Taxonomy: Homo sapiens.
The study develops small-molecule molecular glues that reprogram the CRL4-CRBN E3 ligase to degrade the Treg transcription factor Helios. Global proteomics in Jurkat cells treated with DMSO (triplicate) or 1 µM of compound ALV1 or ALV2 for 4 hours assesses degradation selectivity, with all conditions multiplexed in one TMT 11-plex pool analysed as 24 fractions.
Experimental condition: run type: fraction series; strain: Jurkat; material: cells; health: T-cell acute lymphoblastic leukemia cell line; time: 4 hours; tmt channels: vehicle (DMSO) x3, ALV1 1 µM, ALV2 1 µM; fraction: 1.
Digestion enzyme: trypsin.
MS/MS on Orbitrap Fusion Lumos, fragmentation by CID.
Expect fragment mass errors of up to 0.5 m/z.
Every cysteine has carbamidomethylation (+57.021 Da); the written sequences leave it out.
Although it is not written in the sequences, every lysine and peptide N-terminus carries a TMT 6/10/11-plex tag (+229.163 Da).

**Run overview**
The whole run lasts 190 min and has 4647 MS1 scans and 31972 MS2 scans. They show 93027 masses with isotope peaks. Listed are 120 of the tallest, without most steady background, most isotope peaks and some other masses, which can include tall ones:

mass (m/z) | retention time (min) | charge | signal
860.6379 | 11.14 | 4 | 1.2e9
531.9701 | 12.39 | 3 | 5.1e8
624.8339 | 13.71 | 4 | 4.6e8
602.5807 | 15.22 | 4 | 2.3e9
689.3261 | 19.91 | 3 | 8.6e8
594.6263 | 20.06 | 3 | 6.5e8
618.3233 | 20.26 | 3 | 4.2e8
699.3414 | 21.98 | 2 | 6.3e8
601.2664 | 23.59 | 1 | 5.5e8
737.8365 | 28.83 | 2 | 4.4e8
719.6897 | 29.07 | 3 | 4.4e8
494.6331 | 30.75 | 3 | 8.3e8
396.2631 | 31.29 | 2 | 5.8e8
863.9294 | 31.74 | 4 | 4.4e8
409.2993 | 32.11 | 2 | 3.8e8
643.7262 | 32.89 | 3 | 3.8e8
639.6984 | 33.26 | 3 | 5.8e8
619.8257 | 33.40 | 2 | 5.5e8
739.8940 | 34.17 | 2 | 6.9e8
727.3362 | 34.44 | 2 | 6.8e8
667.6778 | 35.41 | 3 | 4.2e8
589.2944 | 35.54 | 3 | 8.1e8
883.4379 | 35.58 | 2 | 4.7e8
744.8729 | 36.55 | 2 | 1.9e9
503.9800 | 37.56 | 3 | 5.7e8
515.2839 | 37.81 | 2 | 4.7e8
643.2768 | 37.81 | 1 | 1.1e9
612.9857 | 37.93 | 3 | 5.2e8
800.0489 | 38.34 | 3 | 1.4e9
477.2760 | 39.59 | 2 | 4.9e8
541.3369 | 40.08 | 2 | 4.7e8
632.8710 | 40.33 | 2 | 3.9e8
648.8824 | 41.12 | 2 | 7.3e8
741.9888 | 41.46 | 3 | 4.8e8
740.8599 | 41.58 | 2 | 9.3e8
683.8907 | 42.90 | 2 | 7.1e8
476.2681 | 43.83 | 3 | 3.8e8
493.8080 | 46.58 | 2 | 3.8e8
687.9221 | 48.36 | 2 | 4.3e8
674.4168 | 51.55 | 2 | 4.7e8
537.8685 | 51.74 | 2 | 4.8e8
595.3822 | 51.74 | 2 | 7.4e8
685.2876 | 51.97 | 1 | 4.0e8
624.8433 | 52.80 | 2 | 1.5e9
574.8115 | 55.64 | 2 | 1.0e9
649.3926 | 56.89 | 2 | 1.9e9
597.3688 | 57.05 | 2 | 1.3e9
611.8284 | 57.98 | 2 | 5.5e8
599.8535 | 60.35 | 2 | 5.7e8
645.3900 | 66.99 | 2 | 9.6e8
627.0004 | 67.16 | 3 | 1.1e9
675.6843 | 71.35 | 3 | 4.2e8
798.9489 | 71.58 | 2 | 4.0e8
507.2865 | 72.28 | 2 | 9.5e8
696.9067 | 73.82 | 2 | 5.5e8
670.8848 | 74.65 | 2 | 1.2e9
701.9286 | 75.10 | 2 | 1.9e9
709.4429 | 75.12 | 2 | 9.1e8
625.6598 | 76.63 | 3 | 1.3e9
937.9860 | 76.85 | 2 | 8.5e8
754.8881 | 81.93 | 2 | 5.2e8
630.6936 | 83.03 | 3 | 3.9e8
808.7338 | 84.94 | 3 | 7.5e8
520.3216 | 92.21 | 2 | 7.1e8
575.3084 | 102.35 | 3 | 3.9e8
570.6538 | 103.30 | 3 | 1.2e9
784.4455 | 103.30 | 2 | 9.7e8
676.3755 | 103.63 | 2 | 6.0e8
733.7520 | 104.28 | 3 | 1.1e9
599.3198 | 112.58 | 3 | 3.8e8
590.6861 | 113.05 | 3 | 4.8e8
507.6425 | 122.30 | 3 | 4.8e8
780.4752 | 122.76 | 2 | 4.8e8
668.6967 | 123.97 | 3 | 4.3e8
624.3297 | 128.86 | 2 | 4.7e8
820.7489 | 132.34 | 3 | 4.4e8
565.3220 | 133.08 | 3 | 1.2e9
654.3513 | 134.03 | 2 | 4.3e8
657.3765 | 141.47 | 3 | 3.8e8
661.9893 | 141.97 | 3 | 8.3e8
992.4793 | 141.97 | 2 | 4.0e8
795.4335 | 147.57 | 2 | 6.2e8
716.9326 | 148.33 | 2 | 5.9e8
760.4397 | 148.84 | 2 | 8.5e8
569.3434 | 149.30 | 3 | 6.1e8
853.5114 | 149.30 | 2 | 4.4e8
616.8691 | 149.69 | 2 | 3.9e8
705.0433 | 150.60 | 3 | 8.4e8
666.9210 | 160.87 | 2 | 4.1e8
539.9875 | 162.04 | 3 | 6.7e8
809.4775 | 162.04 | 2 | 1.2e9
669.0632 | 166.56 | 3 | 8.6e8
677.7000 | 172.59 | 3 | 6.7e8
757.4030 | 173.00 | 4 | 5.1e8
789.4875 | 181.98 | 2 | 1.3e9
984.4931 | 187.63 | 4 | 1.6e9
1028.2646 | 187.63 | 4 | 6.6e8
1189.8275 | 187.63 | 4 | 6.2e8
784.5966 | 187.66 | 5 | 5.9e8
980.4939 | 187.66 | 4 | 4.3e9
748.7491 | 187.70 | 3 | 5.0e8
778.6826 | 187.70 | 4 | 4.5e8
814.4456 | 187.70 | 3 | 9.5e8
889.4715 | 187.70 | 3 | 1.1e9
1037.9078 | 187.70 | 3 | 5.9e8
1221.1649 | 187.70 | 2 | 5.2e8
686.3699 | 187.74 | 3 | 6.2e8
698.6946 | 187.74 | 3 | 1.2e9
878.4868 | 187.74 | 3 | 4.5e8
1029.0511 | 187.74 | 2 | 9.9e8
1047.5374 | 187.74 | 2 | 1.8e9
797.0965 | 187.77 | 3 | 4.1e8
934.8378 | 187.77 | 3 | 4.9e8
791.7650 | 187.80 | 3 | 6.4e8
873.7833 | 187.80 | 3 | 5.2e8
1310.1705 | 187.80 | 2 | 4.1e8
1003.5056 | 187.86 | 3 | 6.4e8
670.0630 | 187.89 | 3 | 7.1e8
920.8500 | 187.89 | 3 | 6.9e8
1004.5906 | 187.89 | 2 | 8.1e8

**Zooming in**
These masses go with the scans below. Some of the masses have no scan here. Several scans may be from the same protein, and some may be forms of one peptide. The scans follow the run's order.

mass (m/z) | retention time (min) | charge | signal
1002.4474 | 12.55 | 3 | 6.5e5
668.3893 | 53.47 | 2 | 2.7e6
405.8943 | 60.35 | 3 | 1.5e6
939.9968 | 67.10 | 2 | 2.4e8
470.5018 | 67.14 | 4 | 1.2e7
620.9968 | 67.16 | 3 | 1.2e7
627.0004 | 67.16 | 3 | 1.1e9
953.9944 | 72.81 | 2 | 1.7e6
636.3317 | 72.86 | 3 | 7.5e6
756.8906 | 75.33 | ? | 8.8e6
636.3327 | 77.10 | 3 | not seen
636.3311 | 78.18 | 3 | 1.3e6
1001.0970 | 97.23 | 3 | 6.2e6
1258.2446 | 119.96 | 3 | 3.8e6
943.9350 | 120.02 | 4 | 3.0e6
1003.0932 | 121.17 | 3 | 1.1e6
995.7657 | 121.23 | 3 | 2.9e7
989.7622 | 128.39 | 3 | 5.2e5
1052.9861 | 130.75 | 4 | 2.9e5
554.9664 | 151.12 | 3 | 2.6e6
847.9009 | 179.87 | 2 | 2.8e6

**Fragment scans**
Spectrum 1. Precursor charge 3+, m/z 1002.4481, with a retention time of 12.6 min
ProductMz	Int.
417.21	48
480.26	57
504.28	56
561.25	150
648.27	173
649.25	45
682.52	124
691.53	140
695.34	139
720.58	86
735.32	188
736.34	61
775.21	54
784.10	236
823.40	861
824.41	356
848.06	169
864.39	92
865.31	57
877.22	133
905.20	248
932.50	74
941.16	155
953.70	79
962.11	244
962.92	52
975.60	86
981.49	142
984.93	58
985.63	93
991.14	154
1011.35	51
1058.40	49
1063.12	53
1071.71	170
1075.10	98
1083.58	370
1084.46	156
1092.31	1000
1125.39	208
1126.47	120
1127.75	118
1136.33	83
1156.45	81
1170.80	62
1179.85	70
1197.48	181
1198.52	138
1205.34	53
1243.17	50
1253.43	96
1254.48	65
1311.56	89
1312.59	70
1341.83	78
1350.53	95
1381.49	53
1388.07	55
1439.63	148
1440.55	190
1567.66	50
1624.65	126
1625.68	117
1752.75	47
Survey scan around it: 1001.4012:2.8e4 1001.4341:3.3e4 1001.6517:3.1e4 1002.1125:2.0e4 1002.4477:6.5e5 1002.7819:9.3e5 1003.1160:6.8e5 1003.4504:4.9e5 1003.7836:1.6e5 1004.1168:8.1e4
Sequence: SYSQQPYNNQGQQQNM[+15.9949]ESSGSQGGR
Confidence: near certain, 99%
Fragment matches: 417.21 [y4] | 480.26 [b2] | 504.28 [y5] | 561.25 [y6] | 648.27 [y7] | 649.25 [y7 iso1] | 691.53 [y13(2+)] | 695.34 [b4] | 735.32 [y8] | 736.34 [y8 iso1] | 784.10 [y15(2+)] | 823.40 [b5] | 824.41 [b5 iso1] | 848.06 [y16(2+)] | 864.39 [y9] | 865.31 [y9 iso1] | 877.22 [b13(2+)] | 905.20 [y17(2+)] | 941.16 [b14(2+)] | 962.11 [y18(2+)] | 1011.35 [y10] | 1071.71 [b16(2+)] | 1083.58 [b7] | 1084.46 [b7 iso1] | 1092.31 [y20(2+)] | 1125.39 [y11] | 1126.47 [y11 iso1] | 1136.33 [b17(2+)] | 1156.45 [y21(2+)] | 1197.48 [b8] | 1198.52 [b8 iso1] | 1253.43 [y12] | 1311.56 [b9] | 1312.59 [b9 iso1] | 1350.53 [b22-H2O(2+) or b22-NH3(2+)] | 1381.49 [y13] | 1388.07 [b23(2+)] | 1439.63 [b10] | 1624.65 [b12] | 1625.68 [b12 iso1] | 1752.75 [b13]

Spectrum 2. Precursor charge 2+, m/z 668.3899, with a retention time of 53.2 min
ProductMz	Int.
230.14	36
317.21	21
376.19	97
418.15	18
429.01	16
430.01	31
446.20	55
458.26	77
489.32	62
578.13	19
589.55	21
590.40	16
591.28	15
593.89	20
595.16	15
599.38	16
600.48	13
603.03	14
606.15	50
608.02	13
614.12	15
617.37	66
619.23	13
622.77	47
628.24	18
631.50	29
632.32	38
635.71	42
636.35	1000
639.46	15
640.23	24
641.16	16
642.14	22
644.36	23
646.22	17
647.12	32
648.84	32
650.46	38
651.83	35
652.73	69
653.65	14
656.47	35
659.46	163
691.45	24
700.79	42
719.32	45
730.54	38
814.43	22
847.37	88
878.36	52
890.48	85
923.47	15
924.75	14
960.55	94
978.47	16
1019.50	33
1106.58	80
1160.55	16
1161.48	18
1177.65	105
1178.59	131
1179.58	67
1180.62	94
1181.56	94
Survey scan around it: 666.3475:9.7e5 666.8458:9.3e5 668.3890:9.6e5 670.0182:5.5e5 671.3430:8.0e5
Sequence: SECLQLK
Confidence: near certain, 99%
Fragment matches: 317.21 [b1] | 376.19 [y1] | 446.20 [b2] | 489.32 [y2] | 606.15 [b3] | 617.37 [y3] | 659.46 [p-H2O(2+)] | 719.32 [b4] | 730.54 [y4] | 847.37 [b5] | 890.48 [y5] | 960.55 [b6] | 1019.50 [y6]

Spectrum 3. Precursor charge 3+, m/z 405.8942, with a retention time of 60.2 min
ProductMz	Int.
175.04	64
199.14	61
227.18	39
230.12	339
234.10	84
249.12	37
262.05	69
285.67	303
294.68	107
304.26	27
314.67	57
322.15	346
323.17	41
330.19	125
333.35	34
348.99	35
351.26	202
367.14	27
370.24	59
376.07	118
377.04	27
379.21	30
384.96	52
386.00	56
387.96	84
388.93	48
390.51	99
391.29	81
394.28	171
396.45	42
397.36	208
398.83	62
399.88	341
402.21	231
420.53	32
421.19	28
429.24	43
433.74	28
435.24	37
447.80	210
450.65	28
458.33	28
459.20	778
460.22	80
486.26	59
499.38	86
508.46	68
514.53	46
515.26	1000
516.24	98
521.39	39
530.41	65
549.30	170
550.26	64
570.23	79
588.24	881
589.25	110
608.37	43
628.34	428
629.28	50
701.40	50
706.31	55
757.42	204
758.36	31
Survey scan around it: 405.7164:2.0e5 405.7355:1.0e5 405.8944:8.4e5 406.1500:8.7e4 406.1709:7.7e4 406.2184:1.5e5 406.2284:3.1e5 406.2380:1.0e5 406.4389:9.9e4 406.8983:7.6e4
Sequence: GDLLEHFR
Confidence: near certain, 99%
Fragment matches: 175.04 [y1] | 230.12 [y3(2+)] | 294.68 [y4(2+)] | 314.67 [b4(2+)] | 322.15 [y2] | 351.26 [y5(2+)] | 379.21 [b5(2+)] | 399.88 [p-H2O(3+)] | 402.21 [b2] | 447.80 [b6(2+)] | 459.20 [y3] | 460.22 [y3 iso1] | 515.26 [b3] | 516.24 [b3 iso1] | 521.39 [b7(2+)] | 588.24 [y4] | 589.25 [y4 iso1] | 628.34 [b4] | 629.28 [b4 iso1] | 701.40 [y5] | 757.42 [b5] | 758.36 [b5 iso1]

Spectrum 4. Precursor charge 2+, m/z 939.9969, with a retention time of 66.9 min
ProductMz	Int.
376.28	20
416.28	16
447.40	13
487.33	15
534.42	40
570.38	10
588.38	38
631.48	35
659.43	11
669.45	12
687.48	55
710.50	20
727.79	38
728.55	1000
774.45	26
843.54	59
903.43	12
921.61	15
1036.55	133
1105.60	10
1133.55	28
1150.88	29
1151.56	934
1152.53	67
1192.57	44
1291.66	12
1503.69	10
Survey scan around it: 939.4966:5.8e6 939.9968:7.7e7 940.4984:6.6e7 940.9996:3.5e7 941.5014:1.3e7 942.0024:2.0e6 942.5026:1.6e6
Sequence: GEATVSFDDPPSAK
Confidence: near certain, 99%
Fragment matches: 376.28 [y1] | 416.28 [b2] | 447.40 [y2] | 487.33 [b3] | 534.42 [y3] | 570.38 [b4-H2O] | 588.38 [b4] | 631.48 [y4] | 669.45 [b5-H2O] | 687.48 [b5] | 710.50 [y5-H2O] | 728.55 [y5] | 774.45 [b6] | 843.54 [y6] | 921.61 [b7] | 1036.55 [b8] | 1133.55 [b9-H2O] | 1151.56 [b9] | 1152.53 [b9 iso1] | 1192.57 [y9] | 1503.69 [b13]

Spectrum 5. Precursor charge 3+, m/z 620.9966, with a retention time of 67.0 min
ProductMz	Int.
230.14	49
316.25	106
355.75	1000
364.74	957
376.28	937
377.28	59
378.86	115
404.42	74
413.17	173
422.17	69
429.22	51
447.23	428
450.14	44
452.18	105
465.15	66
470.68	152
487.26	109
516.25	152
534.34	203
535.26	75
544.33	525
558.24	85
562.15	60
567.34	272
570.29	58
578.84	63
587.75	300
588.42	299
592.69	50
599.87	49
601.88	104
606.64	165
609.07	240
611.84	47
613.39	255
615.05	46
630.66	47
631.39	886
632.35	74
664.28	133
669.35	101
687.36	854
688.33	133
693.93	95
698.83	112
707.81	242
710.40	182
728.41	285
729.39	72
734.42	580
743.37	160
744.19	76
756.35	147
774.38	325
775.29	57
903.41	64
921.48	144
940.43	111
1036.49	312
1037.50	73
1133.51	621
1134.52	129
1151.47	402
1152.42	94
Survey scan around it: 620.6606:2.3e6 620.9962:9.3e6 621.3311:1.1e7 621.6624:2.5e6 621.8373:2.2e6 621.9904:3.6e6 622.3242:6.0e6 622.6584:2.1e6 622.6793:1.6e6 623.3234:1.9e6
Compared with scan 4, the neutral mass is about 18.01 Da lighter. Shared peaks include that scan's b6, b7, b8, y1, y2, y3, y4 and y5. Moved by the same mass: scan 4's b9 to 1133.51.
Sequence: GEATVSFDD[-18.0106]PPSAK
Confidence: likely, 80%
Lower-ranked matches: GEATVSFD[-18.0106]DPPSAK (long shot, 5%)
Fragment matches, taking the likeliest candidate: 316.25 [y4(2+)] | 364.74 [y5(2+)] | 376.28 [y1] | 377.28 [y1 iso1] | 413.17 [y6(2+)] | 429.22 [y2-H2O] | 447.23 [y2] | 452.18 [b7-H2O(2+)] | 470.68 [y7(2+)] | 487.26 [b3] | 516.25 [y3-H2O] | 534.34 [y3] | 544.33 [y8(2+)] | 558.24 [b9-H2O(2+)] | 567.34 [b9(2+)] | 570.29 [b4-H2O] | 578.84 [y9-H2O(2+)] | 587.75 [y9(2+)] | 613.39 [y4-H2O] | 615.05 [p-H2O(3+)] | 631.39 [y4] | 632.35 [y4 iso1] | 664.28 [b11(2+)] | 669.35 [b5-H2O] | 687.36 [b5] | 688.33 [b5 iso1] | 698.83 [b12-H2O(2+)] | 707.81 [b12(2+)] | 710.40 [y5-H2O] | 728.41 [y5] | 729.39 [y5 iso1] | 734.42 [b13-H2O(2+)] | 743.37 [b13(2+)] | 756.35 [b6-H2O] | 774.38 [b6] | 775.29 [b6 iso1] | 903.41 [b7-H2O] | 921.48 [b7] | 940.43 [y7] | 1036.49 [b8] | 1037.50 [b8 iso1] | 1133.51 [b9] | 1134.52 [b9 iso1]

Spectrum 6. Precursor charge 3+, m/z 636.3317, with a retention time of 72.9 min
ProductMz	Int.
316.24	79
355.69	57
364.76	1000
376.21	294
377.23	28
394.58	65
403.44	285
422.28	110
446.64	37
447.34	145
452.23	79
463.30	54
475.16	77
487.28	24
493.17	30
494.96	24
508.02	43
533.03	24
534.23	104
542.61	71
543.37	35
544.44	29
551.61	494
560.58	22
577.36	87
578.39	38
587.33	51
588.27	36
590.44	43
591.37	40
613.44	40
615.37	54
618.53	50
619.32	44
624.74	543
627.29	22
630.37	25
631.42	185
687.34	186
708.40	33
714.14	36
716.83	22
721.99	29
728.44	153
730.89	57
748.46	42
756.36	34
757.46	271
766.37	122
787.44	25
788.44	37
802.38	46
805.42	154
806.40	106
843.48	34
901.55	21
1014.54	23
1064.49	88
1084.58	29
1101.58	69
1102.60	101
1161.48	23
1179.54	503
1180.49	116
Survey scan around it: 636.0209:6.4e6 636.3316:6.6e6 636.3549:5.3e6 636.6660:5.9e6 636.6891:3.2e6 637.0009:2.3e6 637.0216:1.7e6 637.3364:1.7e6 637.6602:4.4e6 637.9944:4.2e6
Compared with scan 4, the neutral mass is about 27.99 Da heavier. Recurring here: scan 4's b3, y1, y2, y3, y4, y5 and y6. Moved by the same mass: that scan's b6 to 802.38, b8 to 1064.49, b9 to 1179.54.
Sequence: GEATVS[+27.9949]FDDPPSAK
Confidence: very likely, 85%
Fragment matches: 316.24 [y4(2+)] | 364.76 [y5(2+)] | 376.21 [y1] | 377.23 [y1 iso1] | 422.28 [y6(2+)] | 447.34 [y2] | 487.28 [b3] | 534.23 [y3] | 590.44 [b9(2+)] | 613.44 [y4-H2O] | 631.42 [y4] | 687.34 [b5 or b11(2+)] | 728.44 [y5] | 730.89 [b12(2+)] | 757.46 [b13-H2O(2+)] | 766.37 [b13(2+)] | 802.38 [b6] | 843.48 [y6] | 1064.49 [b8] | 1161.48 [b9-H2O] | 1179.54 [b9] | 1180.49 [b9 iso1]

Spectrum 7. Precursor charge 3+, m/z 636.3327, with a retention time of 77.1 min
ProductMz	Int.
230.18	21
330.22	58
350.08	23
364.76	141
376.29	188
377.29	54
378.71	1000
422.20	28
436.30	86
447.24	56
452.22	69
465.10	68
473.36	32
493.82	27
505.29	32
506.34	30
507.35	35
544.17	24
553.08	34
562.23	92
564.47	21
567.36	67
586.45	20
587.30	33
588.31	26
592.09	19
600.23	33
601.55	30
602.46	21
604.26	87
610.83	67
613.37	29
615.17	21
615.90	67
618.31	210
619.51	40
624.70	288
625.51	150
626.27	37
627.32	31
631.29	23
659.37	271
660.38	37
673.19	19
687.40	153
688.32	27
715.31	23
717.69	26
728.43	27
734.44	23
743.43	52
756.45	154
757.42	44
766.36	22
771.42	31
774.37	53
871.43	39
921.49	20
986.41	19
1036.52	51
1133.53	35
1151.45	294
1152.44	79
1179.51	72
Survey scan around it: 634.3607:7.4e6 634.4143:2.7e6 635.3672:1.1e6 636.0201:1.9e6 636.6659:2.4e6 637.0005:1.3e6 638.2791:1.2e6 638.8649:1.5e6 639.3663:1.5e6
Same precursor as scan 6, but 4 min later. A modification may sit on another residue here, which would move the fragments between the two sites. Recurring here: scan 6's b13(2+), y1 and y2.
Sequence: GEATVSFDDPPS[+27.9949]AK
Confidence: very likely, 90%
Fragment matches: 330.22 [y4(2+)] | 376.29 [y1] | 377.29 [y1 iso1] | 378.71 [y5(2+)] | 436.30 [y6(2+)] | 447.24 [y2] | 452.22 [b7-H2O(2+)] | 493.82 [y7(2+)] | 562.23 [y3] | 610.83 [y9(2+)] | 624.70 [b10(2+)] | 659.37 [y4] | 687.40 [b5] | 688.32 [b5 iso1] | 756.45 [y5] | 766.36 [b13(2+)] | 774.37 [b6] | 871.43 [y6] | 921.49 [b7] | 986.41 [y7] | 1036.52 [b8] | 1151.45 [b9] | 1152.44 [b9 iso1]

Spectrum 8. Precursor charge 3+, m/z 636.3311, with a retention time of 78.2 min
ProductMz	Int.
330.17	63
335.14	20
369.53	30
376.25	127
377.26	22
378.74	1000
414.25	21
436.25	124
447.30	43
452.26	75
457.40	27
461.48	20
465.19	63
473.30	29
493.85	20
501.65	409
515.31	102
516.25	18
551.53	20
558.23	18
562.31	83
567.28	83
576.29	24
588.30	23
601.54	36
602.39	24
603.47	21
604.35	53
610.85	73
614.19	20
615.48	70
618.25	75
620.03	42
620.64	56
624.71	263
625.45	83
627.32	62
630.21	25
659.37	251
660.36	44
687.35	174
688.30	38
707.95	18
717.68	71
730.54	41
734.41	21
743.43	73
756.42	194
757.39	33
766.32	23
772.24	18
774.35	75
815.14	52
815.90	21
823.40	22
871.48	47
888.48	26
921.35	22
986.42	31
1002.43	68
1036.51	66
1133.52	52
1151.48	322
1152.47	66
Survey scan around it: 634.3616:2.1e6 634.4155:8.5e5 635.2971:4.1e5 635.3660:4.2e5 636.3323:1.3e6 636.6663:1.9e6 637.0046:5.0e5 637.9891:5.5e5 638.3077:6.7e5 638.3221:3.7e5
Same precursor as scan 6, but 5 min later. A modification may sit on another residue here, which would move the fragments between the two sites. The peaks in common include scan 6's b13(2+), y1 and y2.
Sequence: GEATVSFDDPPS[+27.9949]AK
Confidence: very likely, 90%
Fragment matches: 330.17 [y4(2+)] | 376.25 [y1] | 377.26 [y1 iso1] | 378.74 [y5(2+)] | 436.25 [y6(2+)] | 447.30 [y2] | 562.31 [y3] | 567.28 [y8(2+) or b9-H2O(2+)] | 576.29 [b9(2+)] | 588.30 [b4] | 610.85 [y9(2+)] | 624.71 [b10(2+)] | 659.37 [y4] | 687.35 [b5] | 688.30 [b5 iso1] | 756.42 [y5] | 757.39 [y5 iso1] | 766.32 [b13(2+)] | 774.35 [b6] | 871.48 [y6] | 986.42 [y7] | 1036.51 [b8] | 1151.48 [b9] | 1152.47 [b9 iso1]

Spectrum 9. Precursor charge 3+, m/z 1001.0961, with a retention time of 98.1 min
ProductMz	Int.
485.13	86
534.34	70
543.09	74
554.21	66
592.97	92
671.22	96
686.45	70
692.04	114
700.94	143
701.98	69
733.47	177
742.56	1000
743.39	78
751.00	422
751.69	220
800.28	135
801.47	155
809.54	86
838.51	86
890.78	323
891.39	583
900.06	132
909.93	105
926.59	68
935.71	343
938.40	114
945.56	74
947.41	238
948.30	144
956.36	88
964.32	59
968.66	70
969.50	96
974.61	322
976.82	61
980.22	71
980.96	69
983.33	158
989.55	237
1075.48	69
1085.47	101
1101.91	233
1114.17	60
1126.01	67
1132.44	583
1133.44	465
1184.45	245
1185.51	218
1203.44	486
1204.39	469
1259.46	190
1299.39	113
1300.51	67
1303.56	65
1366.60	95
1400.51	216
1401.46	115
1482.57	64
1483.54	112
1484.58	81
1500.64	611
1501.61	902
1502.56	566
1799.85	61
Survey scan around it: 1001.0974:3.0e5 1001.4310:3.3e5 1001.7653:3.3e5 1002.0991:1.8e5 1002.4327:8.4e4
Sequence: DYEDGM[+15.9949]EVDTTPTVAGQFEDADVDH
Confidence: near certain, 99%
Fragment matches: 485.13 [y4] | 592.97 [b8(2+)] | 671.22 [y6] | 700.94 [b10(2+)] | 751.00 [y14(2+)] | 800.28 [y7] | 801.47 [y15(2+)] | 890.78 [b14-H2O(2+)] | 900.06 [b14(2+)] | 926.59 [b15-H2O(2+)] | 935.71 [b15(2+)] | 938.40 [b6-H2O] | 947.41 [y8] | 948.30 [y8 iso1] | 956.36 [b6] | 1075.48 [y9] | 1085.47 [b7] | 1101.91 [b18(2+)] | 1132.44 [y10] | 1133.44 [y10 iso1] | 1184.45 [b8] | 1203.44 [y11] | 1259.46 [b21(2+)] | 1299.39 [b9] | 1300.51 [b9 iso1] | 1400.51 [b10] | 1401.46 [b10 iso1] | 1482.57 [y14-H2O] | 1483.54 [b11-H2O or y14-NH3] | 1500.64 [y14] | 1501.61 [b11] | 1502.56 [b11 iso1] | 1799.85 [y17-H2O]

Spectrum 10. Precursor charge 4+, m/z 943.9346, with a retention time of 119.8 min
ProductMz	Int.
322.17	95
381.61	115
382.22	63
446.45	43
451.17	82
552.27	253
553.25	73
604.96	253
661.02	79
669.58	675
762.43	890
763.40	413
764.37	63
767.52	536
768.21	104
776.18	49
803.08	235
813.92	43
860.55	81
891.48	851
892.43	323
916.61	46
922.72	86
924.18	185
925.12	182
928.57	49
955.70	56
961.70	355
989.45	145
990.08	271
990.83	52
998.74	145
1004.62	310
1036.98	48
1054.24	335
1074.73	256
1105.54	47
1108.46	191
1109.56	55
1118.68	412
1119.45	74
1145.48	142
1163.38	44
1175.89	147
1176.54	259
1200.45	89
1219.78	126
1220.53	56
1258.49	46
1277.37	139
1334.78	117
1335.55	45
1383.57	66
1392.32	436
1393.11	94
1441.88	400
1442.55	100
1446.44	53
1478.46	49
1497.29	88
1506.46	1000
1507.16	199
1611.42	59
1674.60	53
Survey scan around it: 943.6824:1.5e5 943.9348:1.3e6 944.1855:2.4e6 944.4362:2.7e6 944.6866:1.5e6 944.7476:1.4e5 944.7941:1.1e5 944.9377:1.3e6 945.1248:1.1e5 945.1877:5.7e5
Sequence: FEEESKEPVADEEEEDSDDDVEPITEFR
Confidence: near certain, 99%
Fragment matches: 322.17 [y2] | 381.61 [y6(2+)] | 446.45 [y7(2+)] | 451.17 [y3] | 552.27 [y4] | 604.96 [b6(2+)] | 669.58 [b7(2+)] | 762.43 [y6] | 763.40 [y6 iso1] | 767.52 [b9(2+)] | 803.08 [b10(2+)] | 860.55 [b11(2+)] | 891.48 [y7] | 892.43 [y7 iso1] | 989.45 [b13(2+)] | 1054.24 [b14(2+)] | 1105.54 [y9] | 1118.68 [b15(2+)] | 1176.54 [b16(2+)] | 1219.78 [b17(2+)] | 1277.37 [b18(2+)] | 1334.78 [b19(2+)] | 1392.32 [b20(2+)] | 1441.88 [b21(2+)] | 1497.29 [b22-H2O(2+)] | 1506.46 [b22(2+)] | 1611.42 [b24(2+)]

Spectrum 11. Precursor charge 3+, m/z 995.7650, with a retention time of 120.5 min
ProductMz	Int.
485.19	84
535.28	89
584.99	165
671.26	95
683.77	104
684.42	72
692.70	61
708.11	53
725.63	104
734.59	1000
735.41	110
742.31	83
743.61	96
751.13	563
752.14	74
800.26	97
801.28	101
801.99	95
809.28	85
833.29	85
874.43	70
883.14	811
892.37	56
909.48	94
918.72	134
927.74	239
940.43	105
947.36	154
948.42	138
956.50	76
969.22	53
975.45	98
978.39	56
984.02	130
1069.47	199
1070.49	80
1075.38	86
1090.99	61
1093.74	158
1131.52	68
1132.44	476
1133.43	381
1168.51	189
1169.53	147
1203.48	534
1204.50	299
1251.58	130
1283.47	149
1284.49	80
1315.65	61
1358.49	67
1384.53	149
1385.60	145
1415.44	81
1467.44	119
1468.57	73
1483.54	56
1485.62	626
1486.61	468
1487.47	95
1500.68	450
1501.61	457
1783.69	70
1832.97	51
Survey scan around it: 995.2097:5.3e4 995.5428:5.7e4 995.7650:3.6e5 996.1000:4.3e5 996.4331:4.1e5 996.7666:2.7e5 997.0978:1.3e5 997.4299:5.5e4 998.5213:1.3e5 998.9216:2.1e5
Relative to scan 9, this peptide measures about 15.99 Da lighter. Shared peaks include scan 9's y7, y8, y9, y10, y11, y14, y14(2+) and y15(2+). Moved by the same mass, divided by the ion's charge: that scan's b6 to 940.43, b7 to 1069.47, b8 to 1168.51, b8(2+) to 584.99, b9 to 1283.47.
Sequence: DYEDGMEVDTTPTVAGQFEDADVDH
Confidence: near certain, 99%
Fragment matches: 485.19 [y4] | 535.28 [b7(2+)] | 584.99 [b8(2+)] | 671.26 [y6] | 742.31 [y14-NH3(2+) or y14-H2O(2+)] | 751.13 [y14(2+)] | 800.26 [y7] | 801.28 [y15(2+)] | 809.28 [b5] | 833.29 [b13-H2O(2+)] | 883.14 [b14-H2O(2+)] | 892.37 [b14(2+)] | 909.48 [y17(2+)] | 927.74 [b15(2+)] | 940.43 [b6] | 947.36 [y8] | 1069.47 [b7] | 1070.49 [b7 iso1] | 1075.38 [y9] | 1093.74 [b18(2+)] | 1132.44 [y10] | 1133.43 [y10 iso1] | 1168.51 [b8] | 1169.53 [b8 iso1] | 1203.48 [y11] | 1204.50 [y11 iso1] | 1283.47 [b9] | 1284.49 [b9 iso1] | 1384.53 [b10] | 1385.60 [b10 iso1] | 1415.44 [b24(2+)] | 1483.54 [y14-NH3] | 1485.62 [b11] | 1486.61 [b11 iso1] | 1500.68 [y14] | 1501.61 [y14 iso1]

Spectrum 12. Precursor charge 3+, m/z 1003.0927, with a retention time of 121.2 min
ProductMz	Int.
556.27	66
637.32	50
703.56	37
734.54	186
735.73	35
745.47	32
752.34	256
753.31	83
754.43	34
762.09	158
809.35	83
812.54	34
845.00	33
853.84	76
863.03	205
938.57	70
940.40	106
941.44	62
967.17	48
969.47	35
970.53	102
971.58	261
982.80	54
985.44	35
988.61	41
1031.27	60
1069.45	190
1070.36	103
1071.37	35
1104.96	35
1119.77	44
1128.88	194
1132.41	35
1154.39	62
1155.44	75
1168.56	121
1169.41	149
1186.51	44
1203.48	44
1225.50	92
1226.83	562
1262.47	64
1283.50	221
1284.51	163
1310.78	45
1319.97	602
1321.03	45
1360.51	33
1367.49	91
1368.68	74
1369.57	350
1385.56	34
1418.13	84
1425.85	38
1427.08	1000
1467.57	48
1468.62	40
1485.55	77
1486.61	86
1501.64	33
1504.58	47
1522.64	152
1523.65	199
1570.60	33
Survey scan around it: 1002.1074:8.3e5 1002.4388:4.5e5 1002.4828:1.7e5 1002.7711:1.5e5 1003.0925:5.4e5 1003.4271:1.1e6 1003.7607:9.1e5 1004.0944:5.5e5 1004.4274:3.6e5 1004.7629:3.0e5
Compared with scan 11, the neutral mass is about 21.98 Da heavier. The peaks in common include scan 11's b5, b6, b7, b8, b9 and b11. Shifted by that mass, divided by the ion's charge: scan 11's y8 to 969.47, y10 to 1154.39, y11 to 1225.50, y14 to 1522.64, y14(2+) to 762.09.
Sequence: DYEDGMEVDTTPTVAGQFEDADVDH with a sodium ion in place of a proton (+21.982 Da) (unlocalised)
Confidence: very likely, 90%
Fragment matches: 556.27 [y5] | 637.32 [b3] | 752.34 [b4] | 753.31 [b4 iso1] | 762.09 [y14(2+)] | 809.35 [b5] | 812.54 [y15(2+)] | 853.84 [y16-H2O(2+)] | 863.03 [y16(2+)] | 940.40 [b6] | 941.44 [b6 iso1] | 969.47 [y8] | 1069.45 [b7] | 1070.36 [b7 iso1] | 1128.88 [y21(2+)] | 1154.39 [y10] | 1168.56 [b8] | 1169.41 [b19(2+)] | 1225.50 [y11] | 1226.83 [b20(2+)] | 1283.50 [b9] | 1284.51 [b9 iso1] | 1319.97 [b22(2+)] | 1369.57 [b23(2+)] | 1427.08 [b24(2+)] | 1467.57 [b11-H2O] | 1468.62 [b11-H2O iso1] | 1485.55 [b11] | 1486.61 [b11 iso1] | 1522.64 [y14]

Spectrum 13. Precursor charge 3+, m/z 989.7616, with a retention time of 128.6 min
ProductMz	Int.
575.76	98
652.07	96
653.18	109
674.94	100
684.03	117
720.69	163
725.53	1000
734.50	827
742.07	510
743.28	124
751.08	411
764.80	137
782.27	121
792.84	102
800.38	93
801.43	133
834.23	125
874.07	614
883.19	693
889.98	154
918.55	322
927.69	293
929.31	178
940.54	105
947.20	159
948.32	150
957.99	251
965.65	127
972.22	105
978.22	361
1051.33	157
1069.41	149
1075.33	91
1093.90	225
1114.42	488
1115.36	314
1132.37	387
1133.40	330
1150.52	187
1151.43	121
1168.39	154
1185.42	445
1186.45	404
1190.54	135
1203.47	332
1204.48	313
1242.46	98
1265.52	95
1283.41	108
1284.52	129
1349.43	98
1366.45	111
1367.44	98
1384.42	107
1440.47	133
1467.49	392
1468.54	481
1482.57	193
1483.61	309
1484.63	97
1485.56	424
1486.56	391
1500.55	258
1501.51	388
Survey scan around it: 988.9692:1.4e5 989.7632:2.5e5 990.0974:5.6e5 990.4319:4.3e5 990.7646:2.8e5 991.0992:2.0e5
Sequence: DYEDGMEVD[-18.0106]TTPTVAGQFEDADVDH
Confidence: long shot, 15%
Lower-ranked matches: DYEDGMEVDT[-18.0106]TPTVAGQFEDADVDH (long shot, 15%); D[-18.0106]YEDGMEVDTTPTVAGQFEDADVDH (long shot, 15%); DYED[-18.0106]GMEVDTTPTVAGQFEDADVDH (long shot, 15%)
Fragment matches, taking the likeliest candidate: 652.07 [y12(2+)] | 653.18 [y6-H2O] | 751.08 [y14(2+)] | 800.38 [y7] | 801.43 [y15(2+)] | 874.07 [b14-H2O(2+)] | 883.19 [b14(2+)] | 918.55 [b15(2+)] | 929.31 [y8-H2O] | 947.20 [y8] | 1051.33 [b7-H2O] | 1069.41 [b7] | 1075.33 [y9] | 1132.37 [y10] | 1133.40 [y10 iso1] | 1168.39 [b8] | 1203.47 [y11] | 1204.48 [y11 iso1] | 1242.46 [b21(2+)] | 1265.52 [b9] | 1349.43 [b23(2+) or b10-NH3] | 1366.45 [b10] | 1367.44 [b10 iso1] | 1467.49 [b11] | 1500.55 [y14]

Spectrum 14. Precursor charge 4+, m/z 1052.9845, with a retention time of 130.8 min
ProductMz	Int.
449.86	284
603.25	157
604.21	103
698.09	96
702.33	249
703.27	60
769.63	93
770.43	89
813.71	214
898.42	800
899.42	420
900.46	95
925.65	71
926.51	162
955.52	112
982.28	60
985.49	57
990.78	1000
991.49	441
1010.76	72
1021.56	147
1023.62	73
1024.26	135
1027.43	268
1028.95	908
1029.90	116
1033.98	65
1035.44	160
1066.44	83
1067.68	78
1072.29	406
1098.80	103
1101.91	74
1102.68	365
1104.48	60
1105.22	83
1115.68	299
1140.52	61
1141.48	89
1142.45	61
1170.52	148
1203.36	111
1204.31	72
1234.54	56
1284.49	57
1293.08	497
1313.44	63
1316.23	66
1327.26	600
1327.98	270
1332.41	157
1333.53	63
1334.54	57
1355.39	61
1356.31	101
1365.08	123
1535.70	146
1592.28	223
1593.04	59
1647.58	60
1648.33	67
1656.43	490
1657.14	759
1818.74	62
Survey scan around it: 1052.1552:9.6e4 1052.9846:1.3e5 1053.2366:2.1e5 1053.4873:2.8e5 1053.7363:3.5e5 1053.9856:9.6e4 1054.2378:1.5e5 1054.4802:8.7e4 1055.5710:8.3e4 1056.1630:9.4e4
Sequence: ELEGQEPEPRPTEEEPGS[+79.9663]PWSGPDELEPVVQDGQR
Confidence: very likely, 85%
Lower-ranked matches: ELEGQEPEPRPTEEEPGSPWS[+79.9663]GPDELEPVVQDGQR (long shot, 5%)
Fragment matches, taking the likeliest candidate: 449.86 [y8(2+)] | 603.25 [y5] | 698.09 [b10(2+)] | 702.33 [y6] | 703.27 [y6 iso1] | 813.71 [y15(2+)] | 898.42 [y8] | 899.42 [y8 iso1] | 990.78 [b15(2+) or y27-H3PO4(3+)] | 991.49 [y26(3+)] | 1023.62 [y27(3+)] | 1027.43 [y9] | 1028.95 [p-H3PO4(4+)] | 1033.98 [y28-H3PO4(3+)] | 1098.80 [y29(3+)] | 1101.91 [b18-H3PO4(2+)] | 1115.68 [y20(2+)] | 1140.52 [y10] | 1141.48 [b8] | 1142.45 [b8 iso1] | 1327.26 [b21-H2O(2+)] | 1365.08 [b22(2+)] | 1656.43 [b27(2+)] | 1818.74 [b31-H3PO4(2+)]

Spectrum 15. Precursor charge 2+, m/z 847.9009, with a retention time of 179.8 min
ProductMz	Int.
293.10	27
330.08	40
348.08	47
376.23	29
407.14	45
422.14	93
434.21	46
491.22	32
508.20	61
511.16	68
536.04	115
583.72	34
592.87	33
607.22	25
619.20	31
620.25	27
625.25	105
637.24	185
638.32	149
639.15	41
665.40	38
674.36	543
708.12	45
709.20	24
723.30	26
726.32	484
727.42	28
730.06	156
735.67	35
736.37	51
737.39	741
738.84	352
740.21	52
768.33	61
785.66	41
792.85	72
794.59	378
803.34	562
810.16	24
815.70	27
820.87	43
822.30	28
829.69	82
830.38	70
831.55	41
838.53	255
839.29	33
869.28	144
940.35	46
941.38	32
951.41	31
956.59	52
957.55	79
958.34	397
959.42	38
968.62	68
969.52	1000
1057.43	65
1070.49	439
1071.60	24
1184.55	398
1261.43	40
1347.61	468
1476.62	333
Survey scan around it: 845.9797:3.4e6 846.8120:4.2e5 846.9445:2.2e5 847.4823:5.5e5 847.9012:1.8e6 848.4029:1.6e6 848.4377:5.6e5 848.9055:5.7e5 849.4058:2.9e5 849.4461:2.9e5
Sequence: GFGFVTMTNYEEA
Confidence: near certain, 99%
Fragment matches: 330.08 [y3-H2O] | 348.08 [y3] | 434.21 [b2] | 491.22 [b3] | 511.16 [y4] | 607.22 [y5-H2O] | 625.25 [y5] | 638.32 [b4] | 639.15 [b4 iso1] | 726.32 [y6] | 727.42 [y6 iso1] | 737.39 [b5] | 838.53 [b6] | 940.35 [y8-H2O] | 951.41 [b7-H2O] | 958.34 [y8] | 959.42 [y8 iso1] | 969.52 [b7] | 1057.43 [y9] | 1070.49 [b8] | 1071.60 [b8 iso1] | 1184.55 [b9] | 1261.43 [y11] | 1347.61 [b10] | 1476.62 [b11]

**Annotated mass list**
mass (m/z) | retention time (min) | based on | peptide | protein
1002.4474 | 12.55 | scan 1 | SYSQQPYNNQGQQQNM[+15.9949]ESSGSQGGR | TAF15
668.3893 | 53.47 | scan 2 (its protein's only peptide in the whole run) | SECLQLK | UVRAG (rests on one peptide)
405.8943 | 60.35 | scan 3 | GDLLEHFR | ZFPM1
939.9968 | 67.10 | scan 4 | GEATVSFDDPPSAK | TAF15 (or a close relative)
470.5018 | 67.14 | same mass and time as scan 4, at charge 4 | GEATVSFDDPPSAK | TAF15 (or a close relative)
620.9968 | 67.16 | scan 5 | GEATVSFDD[-18.0106]PPSAK (site uncertain) | TAF15 (or a close relative)
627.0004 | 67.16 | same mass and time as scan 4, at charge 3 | GEATVSFDDPPSAK | TAF15 (or a close relative)
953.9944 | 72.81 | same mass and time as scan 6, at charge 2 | GEATVS[+27.9949]FDDPPSAK | TAF15 (or a close relative)
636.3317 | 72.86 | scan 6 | GEATVS[+27.9949]FDDPPSAK | TAF15 (or a close relative)
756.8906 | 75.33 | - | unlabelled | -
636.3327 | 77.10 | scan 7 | GEATVSFDDPPS[+27.9949]AK | TAF15 (or a close relative)
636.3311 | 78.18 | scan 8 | GEATVSFDDPPS[+27.9949]AK | TAF15 (or a close relative)
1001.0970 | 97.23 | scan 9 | DYEDGM[+15.9949]EVDTTPTVAGQFEDADVDH | CLNS1A
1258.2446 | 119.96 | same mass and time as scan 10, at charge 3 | FEEESKEPVADEEEEDSDDDVEPITEFR | CLNS1A
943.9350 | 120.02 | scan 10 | FEEESKEPVADEEEEDSDDDVEPITEFR | CLNS1A
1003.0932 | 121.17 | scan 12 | DYEDGMEVDTTPTVAGQFEDADVDH with a sodium ion in place of a proton (+21.982 Da); the site is not settled | CLNS1A
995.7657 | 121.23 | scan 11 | DYEDGMEVDTTPTVAGQFEDADVDH | CLNS1A
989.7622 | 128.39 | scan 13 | DYEDGMEVD[-18.0106]TTPTVAGQFEDADVDH (only a guess) | CLNS1A, if the peptide is right
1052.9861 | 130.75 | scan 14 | ELEGQEPEPRPTEEEPGS[+79.9663]PWSGPDELEPVVQDGQR (site uncertain) | ZFPM1
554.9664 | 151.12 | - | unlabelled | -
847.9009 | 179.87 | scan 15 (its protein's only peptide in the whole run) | GFGFVTMTNYEEA | ELAVL1 (rests on one peptide)

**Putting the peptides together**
- Scans 1, 4, 5, 6, 7 and 8: 2 peptides of TATA-binding protein-associated factor 2N (TAF15, Q92804). These scans cover residues 77-101 and 284-297 of its 592 residues. 1 of the peptides could also come from a close relative.
- Scans 3 and 14: 2 peptides of Zinc finger protein ZFPM1 (ZFPM1, Q8IX07). These scans cover residues 67-101 and 867-874 of its 1006 residues.
- Scans 9, 10, 11 and 12: 2 peptides of Methylosome subunit pICln (CLNS1A, P54105). These scans cover residues 86-113 and 213-237 of its 237 residues. Scan 13 may belong here too.